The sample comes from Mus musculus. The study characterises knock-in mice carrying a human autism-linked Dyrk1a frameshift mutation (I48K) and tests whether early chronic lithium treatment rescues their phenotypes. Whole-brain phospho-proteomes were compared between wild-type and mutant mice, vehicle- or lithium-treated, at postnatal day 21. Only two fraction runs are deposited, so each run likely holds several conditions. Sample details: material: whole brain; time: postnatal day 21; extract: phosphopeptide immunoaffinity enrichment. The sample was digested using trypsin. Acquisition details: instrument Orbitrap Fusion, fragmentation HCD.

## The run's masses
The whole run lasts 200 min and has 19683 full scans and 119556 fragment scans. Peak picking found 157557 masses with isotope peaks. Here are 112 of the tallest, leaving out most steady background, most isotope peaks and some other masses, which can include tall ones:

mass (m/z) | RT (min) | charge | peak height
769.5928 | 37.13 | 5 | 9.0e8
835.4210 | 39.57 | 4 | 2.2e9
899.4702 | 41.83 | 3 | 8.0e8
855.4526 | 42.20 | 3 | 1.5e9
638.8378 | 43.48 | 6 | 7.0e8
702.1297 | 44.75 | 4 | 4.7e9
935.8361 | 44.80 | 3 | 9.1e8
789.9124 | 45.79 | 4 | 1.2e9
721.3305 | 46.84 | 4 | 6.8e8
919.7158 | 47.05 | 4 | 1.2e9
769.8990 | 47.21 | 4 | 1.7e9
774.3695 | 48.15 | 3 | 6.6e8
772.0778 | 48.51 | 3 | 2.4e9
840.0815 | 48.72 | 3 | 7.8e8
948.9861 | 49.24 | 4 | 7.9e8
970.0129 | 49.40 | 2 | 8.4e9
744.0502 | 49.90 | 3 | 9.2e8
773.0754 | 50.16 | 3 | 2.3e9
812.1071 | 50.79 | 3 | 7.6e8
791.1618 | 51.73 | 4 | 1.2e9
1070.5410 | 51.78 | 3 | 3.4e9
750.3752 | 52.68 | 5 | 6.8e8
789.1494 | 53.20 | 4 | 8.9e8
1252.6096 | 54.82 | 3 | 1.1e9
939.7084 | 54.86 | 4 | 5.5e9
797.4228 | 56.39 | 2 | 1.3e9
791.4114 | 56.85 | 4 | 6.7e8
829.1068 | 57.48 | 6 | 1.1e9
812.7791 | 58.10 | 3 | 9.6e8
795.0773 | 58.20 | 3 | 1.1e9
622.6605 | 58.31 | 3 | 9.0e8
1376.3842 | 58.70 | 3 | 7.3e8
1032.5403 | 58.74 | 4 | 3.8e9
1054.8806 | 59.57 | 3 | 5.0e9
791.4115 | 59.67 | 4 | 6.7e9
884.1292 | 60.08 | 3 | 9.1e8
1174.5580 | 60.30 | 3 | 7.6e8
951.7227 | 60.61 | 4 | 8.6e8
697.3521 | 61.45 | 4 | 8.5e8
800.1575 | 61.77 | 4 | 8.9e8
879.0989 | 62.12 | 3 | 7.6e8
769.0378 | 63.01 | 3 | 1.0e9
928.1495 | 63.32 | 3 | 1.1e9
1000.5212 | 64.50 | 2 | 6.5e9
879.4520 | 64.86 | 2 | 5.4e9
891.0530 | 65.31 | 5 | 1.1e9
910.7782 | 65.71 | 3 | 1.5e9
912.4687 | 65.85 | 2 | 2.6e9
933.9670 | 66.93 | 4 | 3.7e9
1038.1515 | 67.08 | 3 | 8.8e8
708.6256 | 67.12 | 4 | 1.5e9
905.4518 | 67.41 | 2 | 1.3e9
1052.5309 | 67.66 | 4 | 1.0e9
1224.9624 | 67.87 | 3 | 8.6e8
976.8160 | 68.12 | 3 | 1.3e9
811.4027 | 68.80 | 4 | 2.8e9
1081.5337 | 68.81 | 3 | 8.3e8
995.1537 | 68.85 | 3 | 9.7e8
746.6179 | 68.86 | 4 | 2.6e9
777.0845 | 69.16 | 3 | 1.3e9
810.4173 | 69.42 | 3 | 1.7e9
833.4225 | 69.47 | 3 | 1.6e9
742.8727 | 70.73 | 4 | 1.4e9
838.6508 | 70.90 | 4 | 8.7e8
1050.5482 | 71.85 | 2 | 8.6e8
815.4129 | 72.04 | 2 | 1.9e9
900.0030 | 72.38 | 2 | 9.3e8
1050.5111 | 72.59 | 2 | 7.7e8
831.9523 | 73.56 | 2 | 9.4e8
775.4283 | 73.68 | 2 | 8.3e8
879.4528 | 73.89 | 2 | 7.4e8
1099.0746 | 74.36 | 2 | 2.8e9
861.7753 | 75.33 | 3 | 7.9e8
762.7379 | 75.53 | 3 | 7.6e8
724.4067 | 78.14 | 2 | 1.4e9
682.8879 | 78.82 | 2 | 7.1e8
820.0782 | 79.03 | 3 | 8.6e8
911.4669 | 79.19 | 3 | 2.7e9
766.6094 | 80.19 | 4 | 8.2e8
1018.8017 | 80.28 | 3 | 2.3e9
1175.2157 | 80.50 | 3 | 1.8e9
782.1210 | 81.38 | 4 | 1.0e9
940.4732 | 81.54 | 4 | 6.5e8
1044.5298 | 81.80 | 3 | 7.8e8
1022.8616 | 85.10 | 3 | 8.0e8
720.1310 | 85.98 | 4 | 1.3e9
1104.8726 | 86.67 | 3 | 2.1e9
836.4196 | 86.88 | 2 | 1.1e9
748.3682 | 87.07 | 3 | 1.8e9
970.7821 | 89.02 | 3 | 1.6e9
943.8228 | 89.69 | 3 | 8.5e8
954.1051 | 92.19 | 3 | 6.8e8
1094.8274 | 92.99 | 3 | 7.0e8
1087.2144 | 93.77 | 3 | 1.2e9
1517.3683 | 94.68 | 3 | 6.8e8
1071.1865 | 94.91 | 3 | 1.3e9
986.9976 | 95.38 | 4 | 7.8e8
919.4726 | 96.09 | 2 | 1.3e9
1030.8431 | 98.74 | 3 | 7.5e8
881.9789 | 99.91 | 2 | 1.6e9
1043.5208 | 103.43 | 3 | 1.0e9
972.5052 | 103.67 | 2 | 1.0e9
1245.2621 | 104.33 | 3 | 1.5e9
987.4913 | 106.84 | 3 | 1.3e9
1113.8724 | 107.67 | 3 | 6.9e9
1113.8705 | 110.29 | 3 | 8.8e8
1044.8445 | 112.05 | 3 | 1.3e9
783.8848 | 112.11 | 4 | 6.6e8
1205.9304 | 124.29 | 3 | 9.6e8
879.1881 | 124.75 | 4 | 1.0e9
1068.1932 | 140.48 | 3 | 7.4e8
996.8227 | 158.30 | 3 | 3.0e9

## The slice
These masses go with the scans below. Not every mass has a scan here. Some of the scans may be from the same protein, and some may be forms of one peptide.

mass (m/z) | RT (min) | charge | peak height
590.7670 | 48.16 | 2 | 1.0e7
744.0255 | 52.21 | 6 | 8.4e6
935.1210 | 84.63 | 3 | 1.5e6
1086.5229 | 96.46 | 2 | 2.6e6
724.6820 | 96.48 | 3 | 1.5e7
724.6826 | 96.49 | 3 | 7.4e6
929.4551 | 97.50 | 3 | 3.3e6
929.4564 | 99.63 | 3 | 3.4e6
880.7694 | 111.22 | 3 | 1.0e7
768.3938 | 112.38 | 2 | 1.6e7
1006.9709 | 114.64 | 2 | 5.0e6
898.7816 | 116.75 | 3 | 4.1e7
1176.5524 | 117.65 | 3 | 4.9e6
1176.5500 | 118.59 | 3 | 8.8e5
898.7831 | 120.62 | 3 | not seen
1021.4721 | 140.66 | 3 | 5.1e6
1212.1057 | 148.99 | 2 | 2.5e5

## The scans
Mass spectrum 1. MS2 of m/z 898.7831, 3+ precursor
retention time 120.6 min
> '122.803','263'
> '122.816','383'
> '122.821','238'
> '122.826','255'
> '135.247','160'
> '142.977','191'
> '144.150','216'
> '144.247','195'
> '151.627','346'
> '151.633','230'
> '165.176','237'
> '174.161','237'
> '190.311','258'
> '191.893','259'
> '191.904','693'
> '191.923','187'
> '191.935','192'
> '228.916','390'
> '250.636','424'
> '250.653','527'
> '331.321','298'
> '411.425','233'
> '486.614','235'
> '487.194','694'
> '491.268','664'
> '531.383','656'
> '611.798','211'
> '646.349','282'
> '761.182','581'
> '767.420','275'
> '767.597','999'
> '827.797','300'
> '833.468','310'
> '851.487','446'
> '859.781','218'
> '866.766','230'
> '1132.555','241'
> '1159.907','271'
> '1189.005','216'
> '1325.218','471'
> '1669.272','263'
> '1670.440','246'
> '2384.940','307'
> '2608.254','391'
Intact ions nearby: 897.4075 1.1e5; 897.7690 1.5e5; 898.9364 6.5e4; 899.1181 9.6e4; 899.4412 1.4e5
Marked peaks:
  646.35 y_8++
  531.38 b_2+
  1132.56 b_7+
Hits:
* (+304.21)-LLLPGS(+79.97)S(+79.97)PSSPEDEVK(+304.21)DR | 20%
* (+304.21)-LLLPGSS(+79.97)PSS(+79.97)PEDEVK(+304.21)DR | 15%
* (+304.21)-LLLPGS(+79.97)SPSS(+79.97)PEDEVK(+304.21)DR | 10%
* (+304.21)-LLLPGSS(+79.97)PS(+79.97)SPEDEVK(+304.21)DR | 5%
* something unlisted | 50%
Localization is not certain.
From: Protein furry homolog (Fry, E9Q8I9), if the peptide is right

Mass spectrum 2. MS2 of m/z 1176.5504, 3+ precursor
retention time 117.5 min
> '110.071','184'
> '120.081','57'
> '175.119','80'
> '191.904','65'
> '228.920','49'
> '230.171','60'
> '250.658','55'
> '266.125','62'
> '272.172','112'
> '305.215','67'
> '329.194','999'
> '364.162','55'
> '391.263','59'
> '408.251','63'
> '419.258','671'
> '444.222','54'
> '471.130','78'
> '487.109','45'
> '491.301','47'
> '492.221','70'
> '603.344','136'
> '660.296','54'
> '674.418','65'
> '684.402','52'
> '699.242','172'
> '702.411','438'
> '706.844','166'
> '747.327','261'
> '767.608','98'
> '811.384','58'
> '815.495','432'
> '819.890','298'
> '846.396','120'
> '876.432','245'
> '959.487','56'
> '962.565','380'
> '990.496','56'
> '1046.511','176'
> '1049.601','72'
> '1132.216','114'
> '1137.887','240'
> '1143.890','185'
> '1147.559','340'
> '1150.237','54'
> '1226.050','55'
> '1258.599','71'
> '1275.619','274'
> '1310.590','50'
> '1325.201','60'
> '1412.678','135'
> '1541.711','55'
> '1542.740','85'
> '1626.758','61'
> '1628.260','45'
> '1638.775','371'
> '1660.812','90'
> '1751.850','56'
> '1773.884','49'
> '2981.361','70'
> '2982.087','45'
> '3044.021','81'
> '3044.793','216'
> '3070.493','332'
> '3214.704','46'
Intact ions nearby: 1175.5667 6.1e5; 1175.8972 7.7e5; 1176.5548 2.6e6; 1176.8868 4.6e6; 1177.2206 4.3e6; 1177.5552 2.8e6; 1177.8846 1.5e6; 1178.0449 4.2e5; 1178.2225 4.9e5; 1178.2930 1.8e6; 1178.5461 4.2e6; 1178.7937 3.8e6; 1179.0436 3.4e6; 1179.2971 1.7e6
Marked peaks:
  175.12 y_1+
  272.17 y_2+
  329.19 y_3+
  444.22 y_4+
  660.30 y_6+
  747.33 y_7+
  846.40 y_8+
  959.49 y_9+
  1046.51 y_10+
  1147.56 y_11+
  1275.62 y_12+
  1412.68 y_13+
  706.84 y_13++
  1541.71 y_14+
  1638.78 y_15+
  819.89 y_15++
  1751.85 y_16+
  876.43 y_16++
  990.50 y_18++
  419.26 b_1+
  603.34 b_3+
  702.41 b_4+
  815.50 b_5+
  962.57 b_6+
  1049.60 b_7+
  1258.60 y_12-NH3+
  811.38 y_15-NH3++
  684.40 b_4-H2O+
  391.26 a_1+
  674.42 a_4+
  1143.89 precursor-H3PO4+++
  266.13 int. HQ
  364.16 int. PEH
  492.22 int. PEHQ
  110.07 Imm-H
  120.08 Imm-F
  305.22 intact tag
Hits:
* (+304.21)-NPSVIFSS(+79.97)C(+57.02)GDLDLPEHQTSLVSSEDGPR | 95%
From: Protein furry homolog (Fry, E9Q8I9)

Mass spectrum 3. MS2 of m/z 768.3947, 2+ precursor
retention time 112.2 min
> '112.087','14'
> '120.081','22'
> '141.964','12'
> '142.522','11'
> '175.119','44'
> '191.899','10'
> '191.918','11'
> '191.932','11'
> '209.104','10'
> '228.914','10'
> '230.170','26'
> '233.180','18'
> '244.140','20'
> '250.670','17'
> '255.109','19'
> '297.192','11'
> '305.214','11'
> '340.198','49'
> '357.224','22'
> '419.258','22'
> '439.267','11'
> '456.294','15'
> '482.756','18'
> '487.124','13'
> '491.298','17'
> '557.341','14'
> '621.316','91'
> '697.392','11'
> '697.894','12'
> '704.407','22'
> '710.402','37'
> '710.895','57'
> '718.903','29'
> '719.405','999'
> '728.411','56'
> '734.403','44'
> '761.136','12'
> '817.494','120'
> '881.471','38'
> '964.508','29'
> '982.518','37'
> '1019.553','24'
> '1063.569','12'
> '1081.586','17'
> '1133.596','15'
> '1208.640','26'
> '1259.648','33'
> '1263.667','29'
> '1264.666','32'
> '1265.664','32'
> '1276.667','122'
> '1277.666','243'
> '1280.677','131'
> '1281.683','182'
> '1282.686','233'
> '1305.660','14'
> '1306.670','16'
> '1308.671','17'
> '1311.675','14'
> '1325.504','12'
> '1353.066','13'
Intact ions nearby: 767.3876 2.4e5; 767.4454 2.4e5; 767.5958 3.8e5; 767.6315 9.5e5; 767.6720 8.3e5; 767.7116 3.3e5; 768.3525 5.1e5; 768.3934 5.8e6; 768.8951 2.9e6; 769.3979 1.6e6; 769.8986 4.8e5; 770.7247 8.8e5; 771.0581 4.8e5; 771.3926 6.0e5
Marked peaks:
  175.12 y_1+
  419.26 b_1+
  621.32 b_3+
  734.40 b_4+
  881.47 b_5+
  982.52 b_6+
  1081.59 b_7+
  244.14 y_2-H3PO4+
  357.22 y_3-H3PO4+
  456.29 y_4-H3PO4+
  557.34 y_5-H3PO4+
  704.41 y_6-H3PO4+
  817.49 y_7-H3PO4+
  1019.55 y_9-H3PO4+
  964.51 b_6-H2O+
  1063.57 b_7-H2O+
  719.41 precursor-H3PO4++
  112.09 Imm-R-NH3
  120.08 Imm-F
  305.21 intact tag
Hits:
* (+304.21)-NSDLFTVLS(+79.97)R | 99%
From: Protein furry homolog (Fry, E9Q8I9)

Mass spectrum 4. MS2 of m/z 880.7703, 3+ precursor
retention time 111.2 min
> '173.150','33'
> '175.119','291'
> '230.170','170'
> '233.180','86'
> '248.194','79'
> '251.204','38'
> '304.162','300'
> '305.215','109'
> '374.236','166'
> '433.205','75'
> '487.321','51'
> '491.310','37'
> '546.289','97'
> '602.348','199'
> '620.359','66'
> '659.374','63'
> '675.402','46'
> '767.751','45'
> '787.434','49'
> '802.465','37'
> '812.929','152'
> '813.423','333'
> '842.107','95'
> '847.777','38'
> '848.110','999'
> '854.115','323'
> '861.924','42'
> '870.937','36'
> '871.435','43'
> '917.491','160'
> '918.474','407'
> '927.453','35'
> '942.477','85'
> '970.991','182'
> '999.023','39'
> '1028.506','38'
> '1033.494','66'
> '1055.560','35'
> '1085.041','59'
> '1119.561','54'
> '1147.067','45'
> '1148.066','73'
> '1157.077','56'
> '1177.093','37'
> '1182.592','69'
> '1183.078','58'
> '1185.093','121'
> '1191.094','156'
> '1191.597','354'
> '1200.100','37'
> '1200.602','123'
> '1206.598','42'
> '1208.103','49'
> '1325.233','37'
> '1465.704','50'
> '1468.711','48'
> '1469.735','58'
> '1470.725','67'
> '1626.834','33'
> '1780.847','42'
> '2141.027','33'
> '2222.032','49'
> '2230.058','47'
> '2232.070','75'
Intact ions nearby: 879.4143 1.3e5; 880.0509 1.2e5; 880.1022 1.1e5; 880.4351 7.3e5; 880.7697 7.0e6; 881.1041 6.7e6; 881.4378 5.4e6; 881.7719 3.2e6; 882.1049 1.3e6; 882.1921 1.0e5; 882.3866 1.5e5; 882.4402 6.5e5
Marked peaks:
  175.12 y_1+
  304.16 y_2+
  433.21 y_3+
  546.29 y_4+
  659.37 y_5+
  787.43 y_6+
  918.47 y_7+
  1033.49 y_8+
  813.42 y_10++
  870.94 y_11++
  970.99 y_13++
  1028.51 y_14++
  1085.04 y_15++
  861.92 b_9++
  487.32 b_2-H3PO4+
  602.35 b_3-H3PO4+
  802.47 b_5-H3PO4+
  917.49 b_6-H3PO4+
  675.40 b_7-H3PO4++
  812.93 b_9-H3PO4++
  942.48 b_11-H3PO4++
  999.02 b_12-H3PO4++
  1055.56 b_13-H3PO4++
  848.11 precursor-H3PO4+++
  305.22 intact tag
  871.44 y_11++ 13C
Hits:
* (+304.21)-S(+79.97)LDSLDK(+304.21)C(+57.02)DMQILEER | 99%
From: Protein furry homolog (Fry, E9Q8I9)

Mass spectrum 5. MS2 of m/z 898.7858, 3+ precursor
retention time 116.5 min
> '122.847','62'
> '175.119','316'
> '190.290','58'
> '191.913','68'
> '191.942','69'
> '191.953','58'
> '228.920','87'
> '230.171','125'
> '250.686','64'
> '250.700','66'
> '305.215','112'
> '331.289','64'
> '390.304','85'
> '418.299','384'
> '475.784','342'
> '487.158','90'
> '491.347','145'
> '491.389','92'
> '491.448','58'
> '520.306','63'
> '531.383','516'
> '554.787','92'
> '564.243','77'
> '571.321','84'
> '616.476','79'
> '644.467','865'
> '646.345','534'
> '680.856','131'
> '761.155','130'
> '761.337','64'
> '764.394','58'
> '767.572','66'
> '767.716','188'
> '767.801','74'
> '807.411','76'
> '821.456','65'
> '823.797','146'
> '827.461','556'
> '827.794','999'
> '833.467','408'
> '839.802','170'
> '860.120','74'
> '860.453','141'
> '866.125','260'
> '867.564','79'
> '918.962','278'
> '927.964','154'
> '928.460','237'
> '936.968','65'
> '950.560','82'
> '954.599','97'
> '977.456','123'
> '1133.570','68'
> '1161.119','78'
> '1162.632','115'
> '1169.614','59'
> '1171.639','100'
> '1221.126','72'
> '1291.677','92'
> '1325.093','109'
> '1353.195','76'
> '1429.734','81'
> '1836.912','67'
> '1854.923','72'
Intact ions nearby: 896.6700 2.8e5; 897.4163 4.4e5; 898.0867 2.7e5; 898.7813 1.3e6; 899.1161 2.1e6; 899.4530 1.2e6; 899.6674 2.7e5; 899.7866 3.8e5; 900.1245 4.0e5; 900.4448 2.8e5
Marked peaks:
  175.12 y_1+
  950.56 y_5+
  475.78 y_5++
  1291.68 y_8+
  646.35 y_8++
  418.30 b_1+
  531.38 b_2+
  644.47 b_3+
  680.86 y_9-H3PO4++
  867.56 b_6-H3PO4+
  954.60 b_7-H3PO4+
  390.30 a_1+
  616.48 a_3+
  866.13 precursor-H3PO4+++
  305.22 intact tag
Hits:
* (+304.21)-LLLPGS(+79.97)SPSS(+79.97)PEDEVK(+304.21)DR | 45%
* (+304.21)-LLLPGSS(+79.97)PSS(+79.97)PEDEVK(+304.21)DR | 40%
* (+304.21)-LLLPGSSPS(+79.97)S(+79.97)PEDEVK(+304.21)DR | 10%
Localization is not certain.
From: Protein furry homolog (Fry, E9Q8I9)

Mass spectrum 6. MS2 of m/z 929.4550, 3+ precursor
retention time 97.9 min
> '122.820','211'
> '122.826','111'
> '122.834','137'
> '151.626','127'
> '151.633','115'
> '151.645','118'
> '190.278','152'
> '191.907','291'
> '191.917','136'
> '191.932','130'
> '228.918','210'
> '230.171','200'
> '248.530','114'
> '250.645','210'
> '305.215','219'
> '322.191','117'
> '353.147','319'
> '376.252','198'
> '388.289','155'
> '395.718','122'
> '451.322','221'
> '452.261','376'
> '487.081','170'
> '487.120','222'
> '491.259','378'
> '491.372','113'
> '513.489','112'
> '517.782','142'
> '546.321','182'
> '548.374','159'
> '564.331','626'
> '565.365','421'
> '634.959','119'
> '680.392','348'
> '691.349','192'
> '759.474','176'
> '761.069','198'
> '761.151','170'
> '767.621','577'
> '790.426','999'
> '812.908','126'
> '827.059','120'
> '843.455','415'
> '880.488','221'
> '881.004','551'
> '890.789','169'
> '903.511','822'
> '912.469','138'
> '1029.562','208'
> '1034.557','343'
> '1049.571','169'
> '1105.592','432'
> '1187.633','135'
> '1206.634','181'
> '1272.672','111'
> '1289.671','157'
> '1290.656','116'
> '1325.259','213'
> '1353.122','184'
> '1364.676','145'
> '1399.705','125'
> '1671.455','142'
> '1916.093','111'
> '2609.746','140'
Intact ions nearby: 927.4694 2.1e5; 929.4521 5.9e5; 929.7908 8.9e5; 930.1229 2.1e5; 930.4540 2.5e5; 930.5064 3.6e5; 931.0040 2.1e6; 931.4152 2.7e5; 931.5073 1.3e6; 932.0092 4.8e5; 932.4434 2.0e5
Marked peaks:
  451.32 y_1+
  565.37 y_2+
  680.39 y_3+
  843.46 y_4+
  1029.56 y_6+
  1187.63 y_8+
  1399.71 y_10+
  376.25 b_1+
  564.33 b_3+
  790.43 b_5+
  903.51 b_6+
  1034.56 b_7+
  1105.59 b_8+
  1206.63 b_9+
  912.47 y_5-H2O+
  691.35 y_10-H2O++
  546.32 b_3-H2O+
  1289.67 b_10-H3PO4+
  305.22 intact tag
Hits:
* (+304.21)-ASTPEIMATT(+79.97)PDGTVSYDNK(+304.21) | 85%
* (+304.21)-ASTPEIMATTPDGTVS(+79.97)YDNK(+304.21) | 10%
* (+304.21)-ASTPEIMATTPDGT(+79.97)VSYDNK(+304.21) | 5%
Localization is not certain.
From: Protein furry homolog (Fry, E9Q8I9)

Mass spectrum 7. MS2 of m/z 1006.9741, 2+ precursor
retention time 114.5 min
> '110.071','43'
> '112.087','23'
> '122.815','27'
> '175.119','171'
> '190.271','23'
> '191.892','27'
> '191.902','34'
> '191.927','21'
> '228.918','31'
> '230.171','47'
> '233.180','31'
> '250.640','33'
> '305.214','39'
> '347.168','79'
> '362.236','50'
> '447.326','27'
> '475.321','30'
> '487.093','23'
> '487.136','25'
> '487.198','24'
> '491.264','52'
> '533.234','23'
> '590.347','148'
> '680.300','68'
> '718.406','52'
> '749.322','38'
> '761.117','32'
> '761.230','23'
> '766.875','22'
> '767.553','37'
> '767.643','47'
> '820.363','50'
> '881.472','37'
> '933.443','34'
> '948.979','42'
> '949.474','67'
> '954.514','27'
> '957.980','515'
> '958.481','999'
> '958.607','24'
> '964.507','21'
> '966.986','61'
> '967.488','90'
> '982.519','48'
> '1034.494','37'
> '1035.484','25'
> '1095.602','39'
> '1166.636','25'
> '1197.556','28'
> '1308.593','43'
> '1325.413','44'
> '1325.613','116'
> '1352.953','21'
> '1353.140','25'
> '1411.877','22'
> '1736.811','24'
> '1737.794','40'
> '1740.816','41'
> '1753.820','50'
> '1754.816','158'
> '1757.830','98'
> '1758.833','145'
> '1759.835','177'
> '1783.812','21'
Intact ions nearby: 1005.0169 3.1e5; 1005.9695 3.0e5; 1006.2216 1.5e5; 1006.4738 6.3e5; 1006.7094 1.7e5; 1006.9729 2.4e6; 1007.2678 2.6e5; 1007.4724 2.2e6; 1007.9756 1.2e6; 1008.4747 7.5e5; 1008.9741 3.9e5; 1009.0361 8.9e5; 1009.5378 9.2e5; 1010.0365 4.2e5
Marked peaks:
  175.12 y_1+
  347.17 y_3+
  533.23 y_5+
  680.30 y_6+
  362.24 b_1+
  475.32 b_2+
  590.35 b_3+
  718.41 b_4+
  881.47 b_5+
  982.52 b_6+
  1095.60 b_7+
  1166.64 b_8+
  749.32 y_7-H3PO4+
  820.36 y_8-H3PO4+
  933.44 y_9-H3PO4+
  1034.49 y_10-H3PO4+
  1197.56 y_11-H3PO4+
  1325.61 y_12-H3PO4+
  964.51 b_6-H2O+
  447.33 a_2+
  957.98 precursor-H3PO4++
  112.09 Imm-R-NH3
  305.21 intact tag
  958.48 precursor-H3PO4++ 13C
Hits:
* (+304.21)-GLDQYTLAS(+79.97)FGEGDR | 99%
From: Protein furry homolog (Fry, E9Q8I9)

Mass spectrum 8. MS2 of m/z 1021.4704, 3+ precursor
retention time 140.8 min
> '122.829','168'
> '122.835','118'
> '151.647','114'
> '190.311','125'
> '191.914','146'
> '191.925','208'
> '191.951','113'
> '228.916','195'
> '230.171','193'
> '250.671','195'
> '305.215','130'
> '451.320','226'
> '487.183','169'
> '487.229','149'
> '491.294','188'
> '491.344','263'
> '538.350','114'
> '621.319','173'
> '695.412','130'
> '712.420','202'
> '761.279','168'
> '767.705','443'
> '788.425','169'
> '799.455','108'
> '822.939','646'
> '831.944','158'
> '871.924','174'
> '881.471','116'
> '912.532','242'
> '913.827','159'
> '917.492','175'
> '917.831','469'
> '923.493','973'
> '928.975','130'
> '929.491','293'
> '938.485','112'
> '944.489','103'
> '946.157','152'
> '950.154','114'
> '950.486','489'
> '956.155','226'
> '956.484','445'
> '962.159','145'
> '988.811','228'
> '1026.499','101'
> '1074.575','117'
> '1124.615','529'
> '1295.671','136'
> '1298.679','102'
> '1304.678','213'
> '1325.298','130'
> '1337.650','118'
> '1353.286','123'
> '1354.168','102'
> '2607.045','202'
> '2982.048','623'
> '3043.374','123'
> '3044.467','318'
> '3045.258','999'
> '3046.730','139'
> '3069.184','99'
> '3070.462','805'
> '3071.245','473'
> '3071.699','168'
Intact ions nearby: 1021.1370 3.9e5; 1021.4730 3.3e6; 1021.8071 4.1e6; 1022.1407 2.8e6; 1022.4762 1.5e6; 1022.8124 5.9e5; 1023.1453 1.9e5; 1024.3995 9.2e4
Marked peaks:
  451.32 y_1+
  538.35 y_2+
  712.42 y_4+
  799.46 y_5+
  912.53 y_6+
  1124.62 y_8+
  1298.68 y_10+
  621.32 b_3+
  881.47 b_5+
  988.81 precursor-H3PO4+++
  305.22 intact tag
Hits:
* (+304.21)-NSDLFT(+79.97)VLS(+79.97)RS(+79.97)SSPDLSSSSK(+304.21) | 40%
* (+304.21)-NSDLFT(+79.97)VLS(+79.97)RSSS(+79.97)PDLSSSSK(+304.21) | 15%
* (+304.21)-NSDLFT(+79.97)VLSRSS(+79.97)S(+79.97)PDLSSSSK(+304.21) | 10%
* (+304.21)-NSDLFT(+79.97)VLSRS(+79.97)SS(+79.97)PDLSSSSK(+304.21) | 10%
* something unlisted | 25%
Localization is not certain.
From: Protein furry homolog (Fry, E9Q8I9), if the peptide is right

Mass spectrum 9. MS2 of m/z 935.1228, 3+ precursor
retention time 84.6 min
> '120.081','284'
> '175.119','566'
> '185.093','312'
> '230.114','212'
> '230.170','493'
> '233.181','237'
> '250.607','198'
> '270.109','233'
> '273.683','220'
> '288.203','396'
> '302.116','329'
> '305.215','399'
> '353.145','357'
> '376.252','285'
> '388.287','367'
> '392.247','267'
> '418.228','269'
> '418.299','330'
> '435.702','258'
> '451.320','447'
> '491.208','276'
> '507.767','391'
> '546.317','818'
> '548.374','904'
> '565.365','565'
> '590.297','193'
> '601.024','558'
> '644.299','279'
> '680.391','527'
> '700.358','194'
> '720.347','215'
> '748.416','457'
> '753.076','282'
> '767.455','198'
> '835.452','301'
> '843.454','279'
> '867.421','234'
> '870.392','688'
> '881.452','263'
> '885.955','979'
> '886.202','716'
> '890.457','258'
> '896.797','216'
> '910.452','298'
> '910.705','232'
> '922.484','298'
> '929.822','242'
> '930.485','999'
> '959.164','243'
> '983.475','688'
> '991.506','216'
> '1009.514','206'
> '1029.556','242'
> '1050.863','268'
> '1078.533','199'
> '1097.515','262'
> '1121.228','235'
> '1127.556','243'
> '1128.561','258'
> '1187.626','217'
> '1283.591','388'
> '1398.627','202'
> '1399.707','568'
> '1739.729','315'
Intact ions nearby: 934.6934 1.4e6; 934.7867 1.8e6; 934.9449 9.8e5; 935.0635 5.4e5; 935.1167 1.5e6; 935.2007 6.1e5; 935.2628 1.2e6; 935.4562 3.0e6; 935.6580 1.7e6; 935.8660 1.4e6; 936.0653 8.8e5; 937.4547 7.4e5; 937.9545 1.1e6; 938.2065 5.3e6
Marked peaks:
  451.32 y_1+
  565.37 y_2+
  680.39 y_3+
  843.45 y_4+
  930.49 y_5+
  1029.56 y_6+
  1187.63 y_8+
  1399.71 y_10+
  700.36 y_10++
  376.25 b_1+
  644.30 b_3+
  870.39 b_5+
  983.48 b_6+
  546.32 b_3-H3PO4+
  270.11 int. PDG
  305.22 intact tag
Hits:
* (+304.21)-AST(+79.97)PEIM(+15.99)ATTPDGTVSYDNK(+304.21) as its M+1 isotope | 65%
* (+304.21)-AS(+79.97)TPEIM(+15.99)ATTPDGTVSYDNK(+304.21) as its M+1 isotope | 35%
Localization is not certain.
From: Protein furry homolog (Fry, E9Q8I9)

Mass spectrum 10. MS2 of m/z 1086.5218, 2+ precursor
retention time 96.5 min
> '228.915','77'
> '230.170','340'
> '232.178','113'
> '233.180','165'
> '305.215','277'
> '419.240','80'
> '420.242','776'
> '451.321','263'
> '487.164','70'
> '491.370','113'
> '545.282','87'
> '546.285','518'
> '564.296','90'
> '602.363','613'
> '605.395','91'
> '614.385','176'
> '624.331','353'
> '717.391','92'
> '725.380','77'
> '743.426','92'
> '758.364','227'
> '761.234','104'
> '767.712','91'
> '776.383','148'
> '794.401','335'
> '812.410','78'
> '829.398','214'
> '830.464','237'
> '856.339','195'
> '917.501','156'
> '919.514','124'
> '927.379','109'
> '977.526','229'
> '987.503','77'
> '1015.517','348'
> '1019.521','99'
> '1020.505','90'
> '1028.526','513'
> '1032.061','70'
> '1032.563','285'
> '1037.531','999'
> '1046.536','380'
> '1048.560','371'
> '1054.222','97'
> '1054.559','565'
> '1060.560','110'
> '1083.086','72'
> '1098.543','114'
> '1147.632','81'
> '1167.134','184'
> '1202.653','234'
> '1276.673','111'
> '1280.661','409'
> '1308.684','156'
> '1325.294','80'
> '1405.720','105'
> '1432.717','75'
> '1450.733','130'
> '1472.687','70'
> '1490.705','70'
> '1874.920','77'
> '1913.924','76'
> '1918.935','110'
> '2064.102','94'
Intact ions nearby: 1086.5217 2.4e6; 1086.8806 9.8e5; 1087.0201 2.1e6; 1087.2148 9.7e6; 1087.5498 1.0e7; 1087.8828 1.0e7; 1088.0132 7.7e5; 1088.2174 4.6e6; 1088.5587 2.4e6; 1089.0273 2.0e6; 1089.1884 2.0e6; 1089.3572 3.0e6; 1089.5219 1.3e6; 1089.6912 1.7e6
Marked peaks:
  602.36 y_6+
  717.39 y_7+
  830.46 y_8+
  917.50 y_9+
  1054.56 y_10+
  1280.66 y_12+
  624.33 b_3+
  725.38 b_4+
  1450.73 y_14-H3PO4+
  794.40 b_5-H3PO4+
  1020.51 b_7-H3PO4+
  1472.69 b_11-H3PO4+
  1037.53 precursor-H3PO4++
  305.22 intact tag
Hits:
* (+304.21)-GFDTS(+79.97)PEHSLDLGISGR | 98%
From: E1A-binding protein p400 (Ep400, Q8CHI8)

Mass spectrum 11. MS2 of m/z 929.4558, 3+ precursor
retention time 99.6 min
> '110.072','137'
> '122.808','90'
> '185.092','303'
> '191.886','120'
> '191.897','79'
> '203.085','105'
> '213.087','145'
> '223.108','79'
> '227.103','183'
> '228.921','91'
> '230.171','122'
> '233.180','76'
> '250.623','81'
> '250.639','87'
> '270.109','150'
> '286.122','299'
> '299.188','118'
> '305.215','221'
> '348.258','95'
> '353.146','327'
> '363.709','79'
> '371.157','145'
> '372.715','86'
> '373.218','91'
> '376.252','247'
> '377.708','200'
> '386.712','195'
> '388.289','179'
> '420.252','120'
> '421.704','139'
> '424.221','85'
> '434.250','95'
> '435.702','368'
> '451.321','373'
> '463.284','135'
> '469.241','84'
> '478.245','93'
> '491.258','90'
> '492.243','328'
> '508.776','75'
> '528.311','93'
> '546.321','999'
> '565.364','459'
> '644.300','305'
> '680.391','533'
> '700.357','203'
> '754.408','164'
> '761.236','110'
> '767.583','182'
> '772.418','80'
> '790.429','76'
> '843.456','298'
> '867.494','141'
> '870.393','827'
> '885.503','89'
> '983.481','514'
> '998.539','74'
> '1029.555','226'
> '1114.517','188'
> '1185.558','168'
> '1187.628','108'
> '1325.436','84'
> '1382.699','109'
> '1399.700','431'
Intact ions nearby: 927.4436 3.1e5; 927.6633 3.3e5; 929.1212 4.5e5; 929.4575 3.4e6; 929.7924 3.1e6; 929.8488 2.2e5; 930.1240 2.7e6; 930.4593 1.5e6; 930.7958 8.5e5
The same precursor as scan 6, but 2 min later. A modification may sit on another residue here, which would move the fragments between the two sites. Shared peaks include scan 6's b_1+, y_1+, y_2+, y_3+, y_4+, y_6+, y_8+ and y_10+.
Marked peaks:
  451.32 y_1+
  565.36 y_2+
  680.39 y_3+
  843.46 y_4+
  1029.56 y_6+
  1187.63 y_8+
  1399.70 y_10+
  700.36 y_10++
  376.25 b_1+
  463.28 b_2+
  644.30 b_3+
  870.39 b_5+
  983.48 b_6+
  1114.52 b_7+
  1185.56 b_8+
  546.32 b_3-H3PO4+
  772.42 b_5-H3PO4+
  885.50 b_6-H3PO4+
  348.26 a_1+
  185.09 int. PD-CO
  203.09 int. MA
  213.09 int. PD
  227.10 int. PE
  270.11 int. PDG
  371.16 int. TPDG
  305.22 intact tag
Hits:
* (+304.21)-AST(+79.97)PEIMATTPDGTVSYDNK(+304.21) | 95%
From: Protein furry homolog (Fry, E9Q8I9)

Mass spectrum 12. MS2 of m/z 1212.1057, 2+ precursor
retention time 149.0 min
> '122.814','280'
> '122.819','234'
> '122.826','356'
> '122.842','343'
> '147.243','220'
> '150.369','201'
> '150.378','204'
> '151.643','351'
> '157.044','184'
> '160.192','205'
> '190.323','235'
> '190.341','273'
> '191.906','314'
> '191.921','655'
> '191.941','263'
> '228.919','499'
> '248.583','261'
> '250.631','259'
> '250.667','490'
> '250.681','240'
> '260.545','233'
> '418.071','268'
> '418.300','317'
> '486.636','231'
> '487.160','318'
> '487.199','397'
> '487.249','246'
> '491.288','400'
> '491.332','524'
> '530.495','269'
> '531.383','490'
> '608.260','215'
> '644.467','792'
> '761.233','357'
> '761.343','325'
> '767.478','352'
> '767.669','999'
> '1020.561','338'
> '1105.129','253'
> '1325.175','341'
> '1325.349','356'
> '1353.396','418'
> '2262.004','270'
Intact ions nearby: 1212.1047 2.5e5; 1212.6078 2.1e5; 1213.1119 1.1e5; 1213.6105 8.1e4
Marked peaks:
  1020.56 y_6+
  418.30 b_1+
  531.38 b_2+
  644.47 b_3+
Hits:
* (+304.21)-LLLPGSS(+79.97)PSS(+79.97)PEDEVK(+304.21) | 30%
* (+304.21)-LLLPGS(+79.97)S(+79.97)PSSPEDEVK(+304.21) | 25%
* (+304.21)-LLLPGS(+79.97)SPSS(+79.97)PEDEVK(+304.21) | 20%
* (+304.21)-LLLPGSS(+79.97)PS(+79.97)SPEDEVK(+304.21) | 5%
* something unlisted | 20%
Localization is not certain.
From: Protein furry homolog (Fry, E9Q8I9), if the peptide is right

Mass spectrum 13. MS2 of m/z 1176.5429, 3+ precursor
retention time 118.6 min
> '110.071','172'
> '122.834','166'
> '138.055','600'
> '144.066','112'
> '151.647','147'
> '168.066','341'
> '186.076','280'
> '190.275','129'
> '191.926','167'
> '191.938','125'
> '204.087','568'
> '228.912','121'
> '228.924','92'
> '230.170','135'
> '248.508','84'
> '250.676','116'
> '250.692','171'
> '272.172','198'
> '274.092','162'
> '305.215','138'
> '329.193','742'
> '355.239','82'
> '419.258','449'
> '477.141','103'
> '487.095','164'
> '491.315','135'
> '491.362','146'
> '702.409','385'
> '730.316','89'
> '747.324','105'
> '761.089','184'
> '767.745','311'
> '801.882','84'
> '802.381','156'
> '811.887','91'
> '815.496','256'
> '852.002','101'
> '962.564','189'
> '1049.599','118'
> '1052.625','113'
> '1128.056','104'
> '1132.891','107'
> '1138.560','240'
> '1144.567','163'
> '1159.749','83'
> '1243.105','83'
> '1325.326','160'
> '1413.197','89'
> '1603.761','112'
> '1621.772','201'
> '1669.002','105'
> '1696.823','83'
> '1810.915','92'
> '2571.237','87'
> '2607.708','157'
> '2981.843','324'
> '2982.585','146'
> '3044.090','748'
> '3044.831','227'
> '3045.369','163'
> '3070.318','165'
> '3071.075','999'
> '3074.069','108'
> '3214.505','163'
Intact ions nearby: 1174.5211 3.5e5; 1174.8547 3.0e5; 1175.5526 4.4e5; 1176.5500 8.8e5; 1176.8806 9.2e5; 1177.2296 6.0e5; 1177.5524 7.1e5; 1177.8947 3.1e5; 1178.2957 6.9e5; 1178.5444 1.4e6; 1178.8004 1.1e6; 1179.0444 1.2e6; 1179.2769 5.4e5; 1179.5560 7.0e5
Same precursor as scan 2. A modification may sit on another residue here, which would move the fragments between the two sites. Shared peaks include scan 2's b_1+, b_4+, b_5+, b_6+, b_7+, y_2+, y_3+ and y_7+.
Marked peaks:
  272.17 y_2+
  329.19 y_3+
  747.32 y_7+
  419.26 b_1+
  702.41 b_4+
  815.50 b_5+
  962.56 b_6+
  1049.60 b_7+
  1696.82 b_13+
  110.07 Imm-H
  305.22 intact tag
Hits:
* (+304.21)-NPSVIFSSC(+57.02)GDLDLPEHQTS(+79.97)LVSSEDGPR | 60%
* (+304.21)-NPSVIFSSC(+57.02)GDLDLPEHQT(+79.97)SLVSSEDGPR | 20%
* something unlisted | 20%
Localization is not certain.
From: Protein furry homolog (Fry, E9Q8I9), if the peptide is right

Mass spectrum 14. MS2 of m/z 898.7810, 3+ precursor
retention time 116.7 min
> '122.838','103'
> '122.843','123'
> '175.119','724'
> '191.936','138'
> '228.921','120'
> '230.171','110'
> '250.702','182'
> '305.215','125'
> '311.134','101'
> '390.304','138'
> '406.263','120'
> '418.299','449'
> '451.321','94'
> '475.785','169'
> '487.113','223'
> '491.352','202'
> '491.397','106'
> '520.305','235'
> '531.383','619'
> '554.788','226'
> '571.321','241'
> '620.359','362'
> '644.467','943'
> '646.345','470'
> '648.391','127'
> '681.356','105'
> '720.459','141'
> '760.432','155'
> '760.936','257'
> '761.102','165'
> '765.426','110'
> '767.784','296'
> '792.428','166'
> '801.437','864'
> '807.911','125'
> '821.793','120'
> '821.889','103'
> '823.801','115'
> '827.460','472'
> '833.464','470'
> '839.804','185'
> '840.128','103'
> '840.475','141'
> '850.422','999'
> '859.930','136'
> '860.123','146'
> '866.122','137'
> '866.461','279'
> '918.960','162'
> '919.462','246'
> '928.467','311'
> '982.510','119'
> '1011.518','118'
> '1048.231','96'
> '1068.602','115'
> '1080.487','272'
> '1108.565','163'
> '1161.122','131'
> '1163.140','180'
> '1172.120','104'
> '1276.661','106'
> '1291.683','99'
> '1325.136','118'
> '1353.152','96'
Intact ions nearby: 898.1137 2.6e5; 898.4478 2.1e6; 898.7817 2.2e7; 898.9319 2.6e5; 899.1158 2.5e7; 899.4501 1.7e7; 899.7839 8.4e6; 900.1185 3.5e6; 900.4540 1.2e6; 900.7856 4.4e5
Marked peaks:
  175.12 y_1+
  475.79 y_5++
  1291.68 y_8+
  646.35 y_8++
  821.89 y_11++
  418.30 b_1+
  531.38 b_2+
  644.47 b_3+
  390.30 a_1+
  866.12 precursor-H3PO4+++
  305.22 intact tag
  866.46 precursor-H3PO4+++ 13C
Hits:
* (+304.21)-LLLPGSS(+79.97)PSS(+79.97)PEDEVK(+304.21)DR | 40%
* (+304.21)-LLLPGS(+79.97)SPSS(+79.97)PEDEVK(+304.21)DR | 30%
* (+304.21)-LLLPGSS(+79.97)PS(+79.97)SPEDEVK(+304.21)DR | 10%
* (+304.21)-LLLPGS(+79.97)SPS(+79.97)SPEDEVK(+304.21)DR | 5%
* something unlisted | 15%
Localization is not certain.
From: Protein furry homolog (Fry, E9Q8I9)

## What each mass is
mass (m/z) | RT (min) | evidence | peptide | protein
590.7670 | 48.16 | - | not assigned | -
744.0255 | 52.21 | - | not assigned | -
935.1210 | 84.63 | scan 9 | (+304.21)-AST(+79.97)PEIM(+15.99)ATTPDGTVSYDNK(+304.21) as its M+1 isotope (site uncertain) | Fry
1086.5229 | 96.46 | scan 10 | (+304.21)-GFDTS(+79.97)PEHSLDLGISGR | Ep400
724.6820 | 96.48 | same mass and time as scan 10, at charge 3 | (+304.21)-GFDTS(+79.97)PEHSLDLGISGR | Ep400
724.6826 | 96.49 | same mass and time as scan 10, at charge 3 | (+304.21)-GFDTS(+79.97)PEHSLDLGISGR | Ep400
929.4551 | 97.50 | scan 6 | (+304.21)-ASTPEIMATT(+79.97)PDGTVSYDNK(+304.21) (site uncertain) | Fry
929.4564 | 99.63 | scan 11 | (+304.21)-AST(+79.97)PEIMATTPDGTVSYDNK(+304.21) | Fry
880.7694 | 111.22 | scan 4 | (+304.21)-S(+79.97)LDSLDK(+304.21)C(+57.02)DMQILEER | Fry
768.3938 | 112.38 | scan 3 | (+304.21)-NSDLFTVLS(+79.97)R | Fry
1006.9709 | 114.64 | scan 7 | (+304.21)-GLDQYTLAS(+79.97)FGEGDR | Fry
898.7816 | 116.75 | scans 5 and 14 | (+304.21)-LLLPGS(+79.97)SPSS(+79.97)PEDEVK(+304.21)DR (site uncertain) | Fry
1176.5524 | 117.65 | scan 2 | (+304.21)-NPSVIFSS(+79.97)C(+57.02)GDLDLPEHQTSLVSSEDGPR | Fry
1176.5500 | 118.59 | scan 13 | (+304.21)-NPSVIFSSC(+57.02)GDLDLPEHQTS(+79.97)LVSSEDGPR (uncertain) | Fry, if the peptide is right
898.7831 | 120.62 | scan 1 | (+304.21)-LLLPGS(+79.97)S(+79.97)PSSPEDEVK(+304.21)DR (only a guess) | Fry, if the peptide is right
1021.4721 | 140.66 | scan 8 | (+304.21)-NSDLFT(+79.97)VLS(+79.97)RS(+79.97)SSPDLSSSSK(+304.21) (only a guess) | Fry, if the peptide is right
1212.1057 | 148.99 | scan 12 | (+304.21)-LLLPGSS(+79.97)PSS(+79.97)PEDEVK(+304.21) (only a guess) | Fry, if the peptide is right

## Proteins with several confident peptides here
- Scans 2, 3, 4, 5, 6, 7, 9, 11 and 14: 6 peptides of Protein furry homolog (Fry, E9Q8I9). These scans cover residues 938-957, 1374-1391, 1928-1937, 2421-2449, 2495-2510 and 2648-2662 of its 3020 residues. Scans 1, 8, 12 and 13 may belong here too.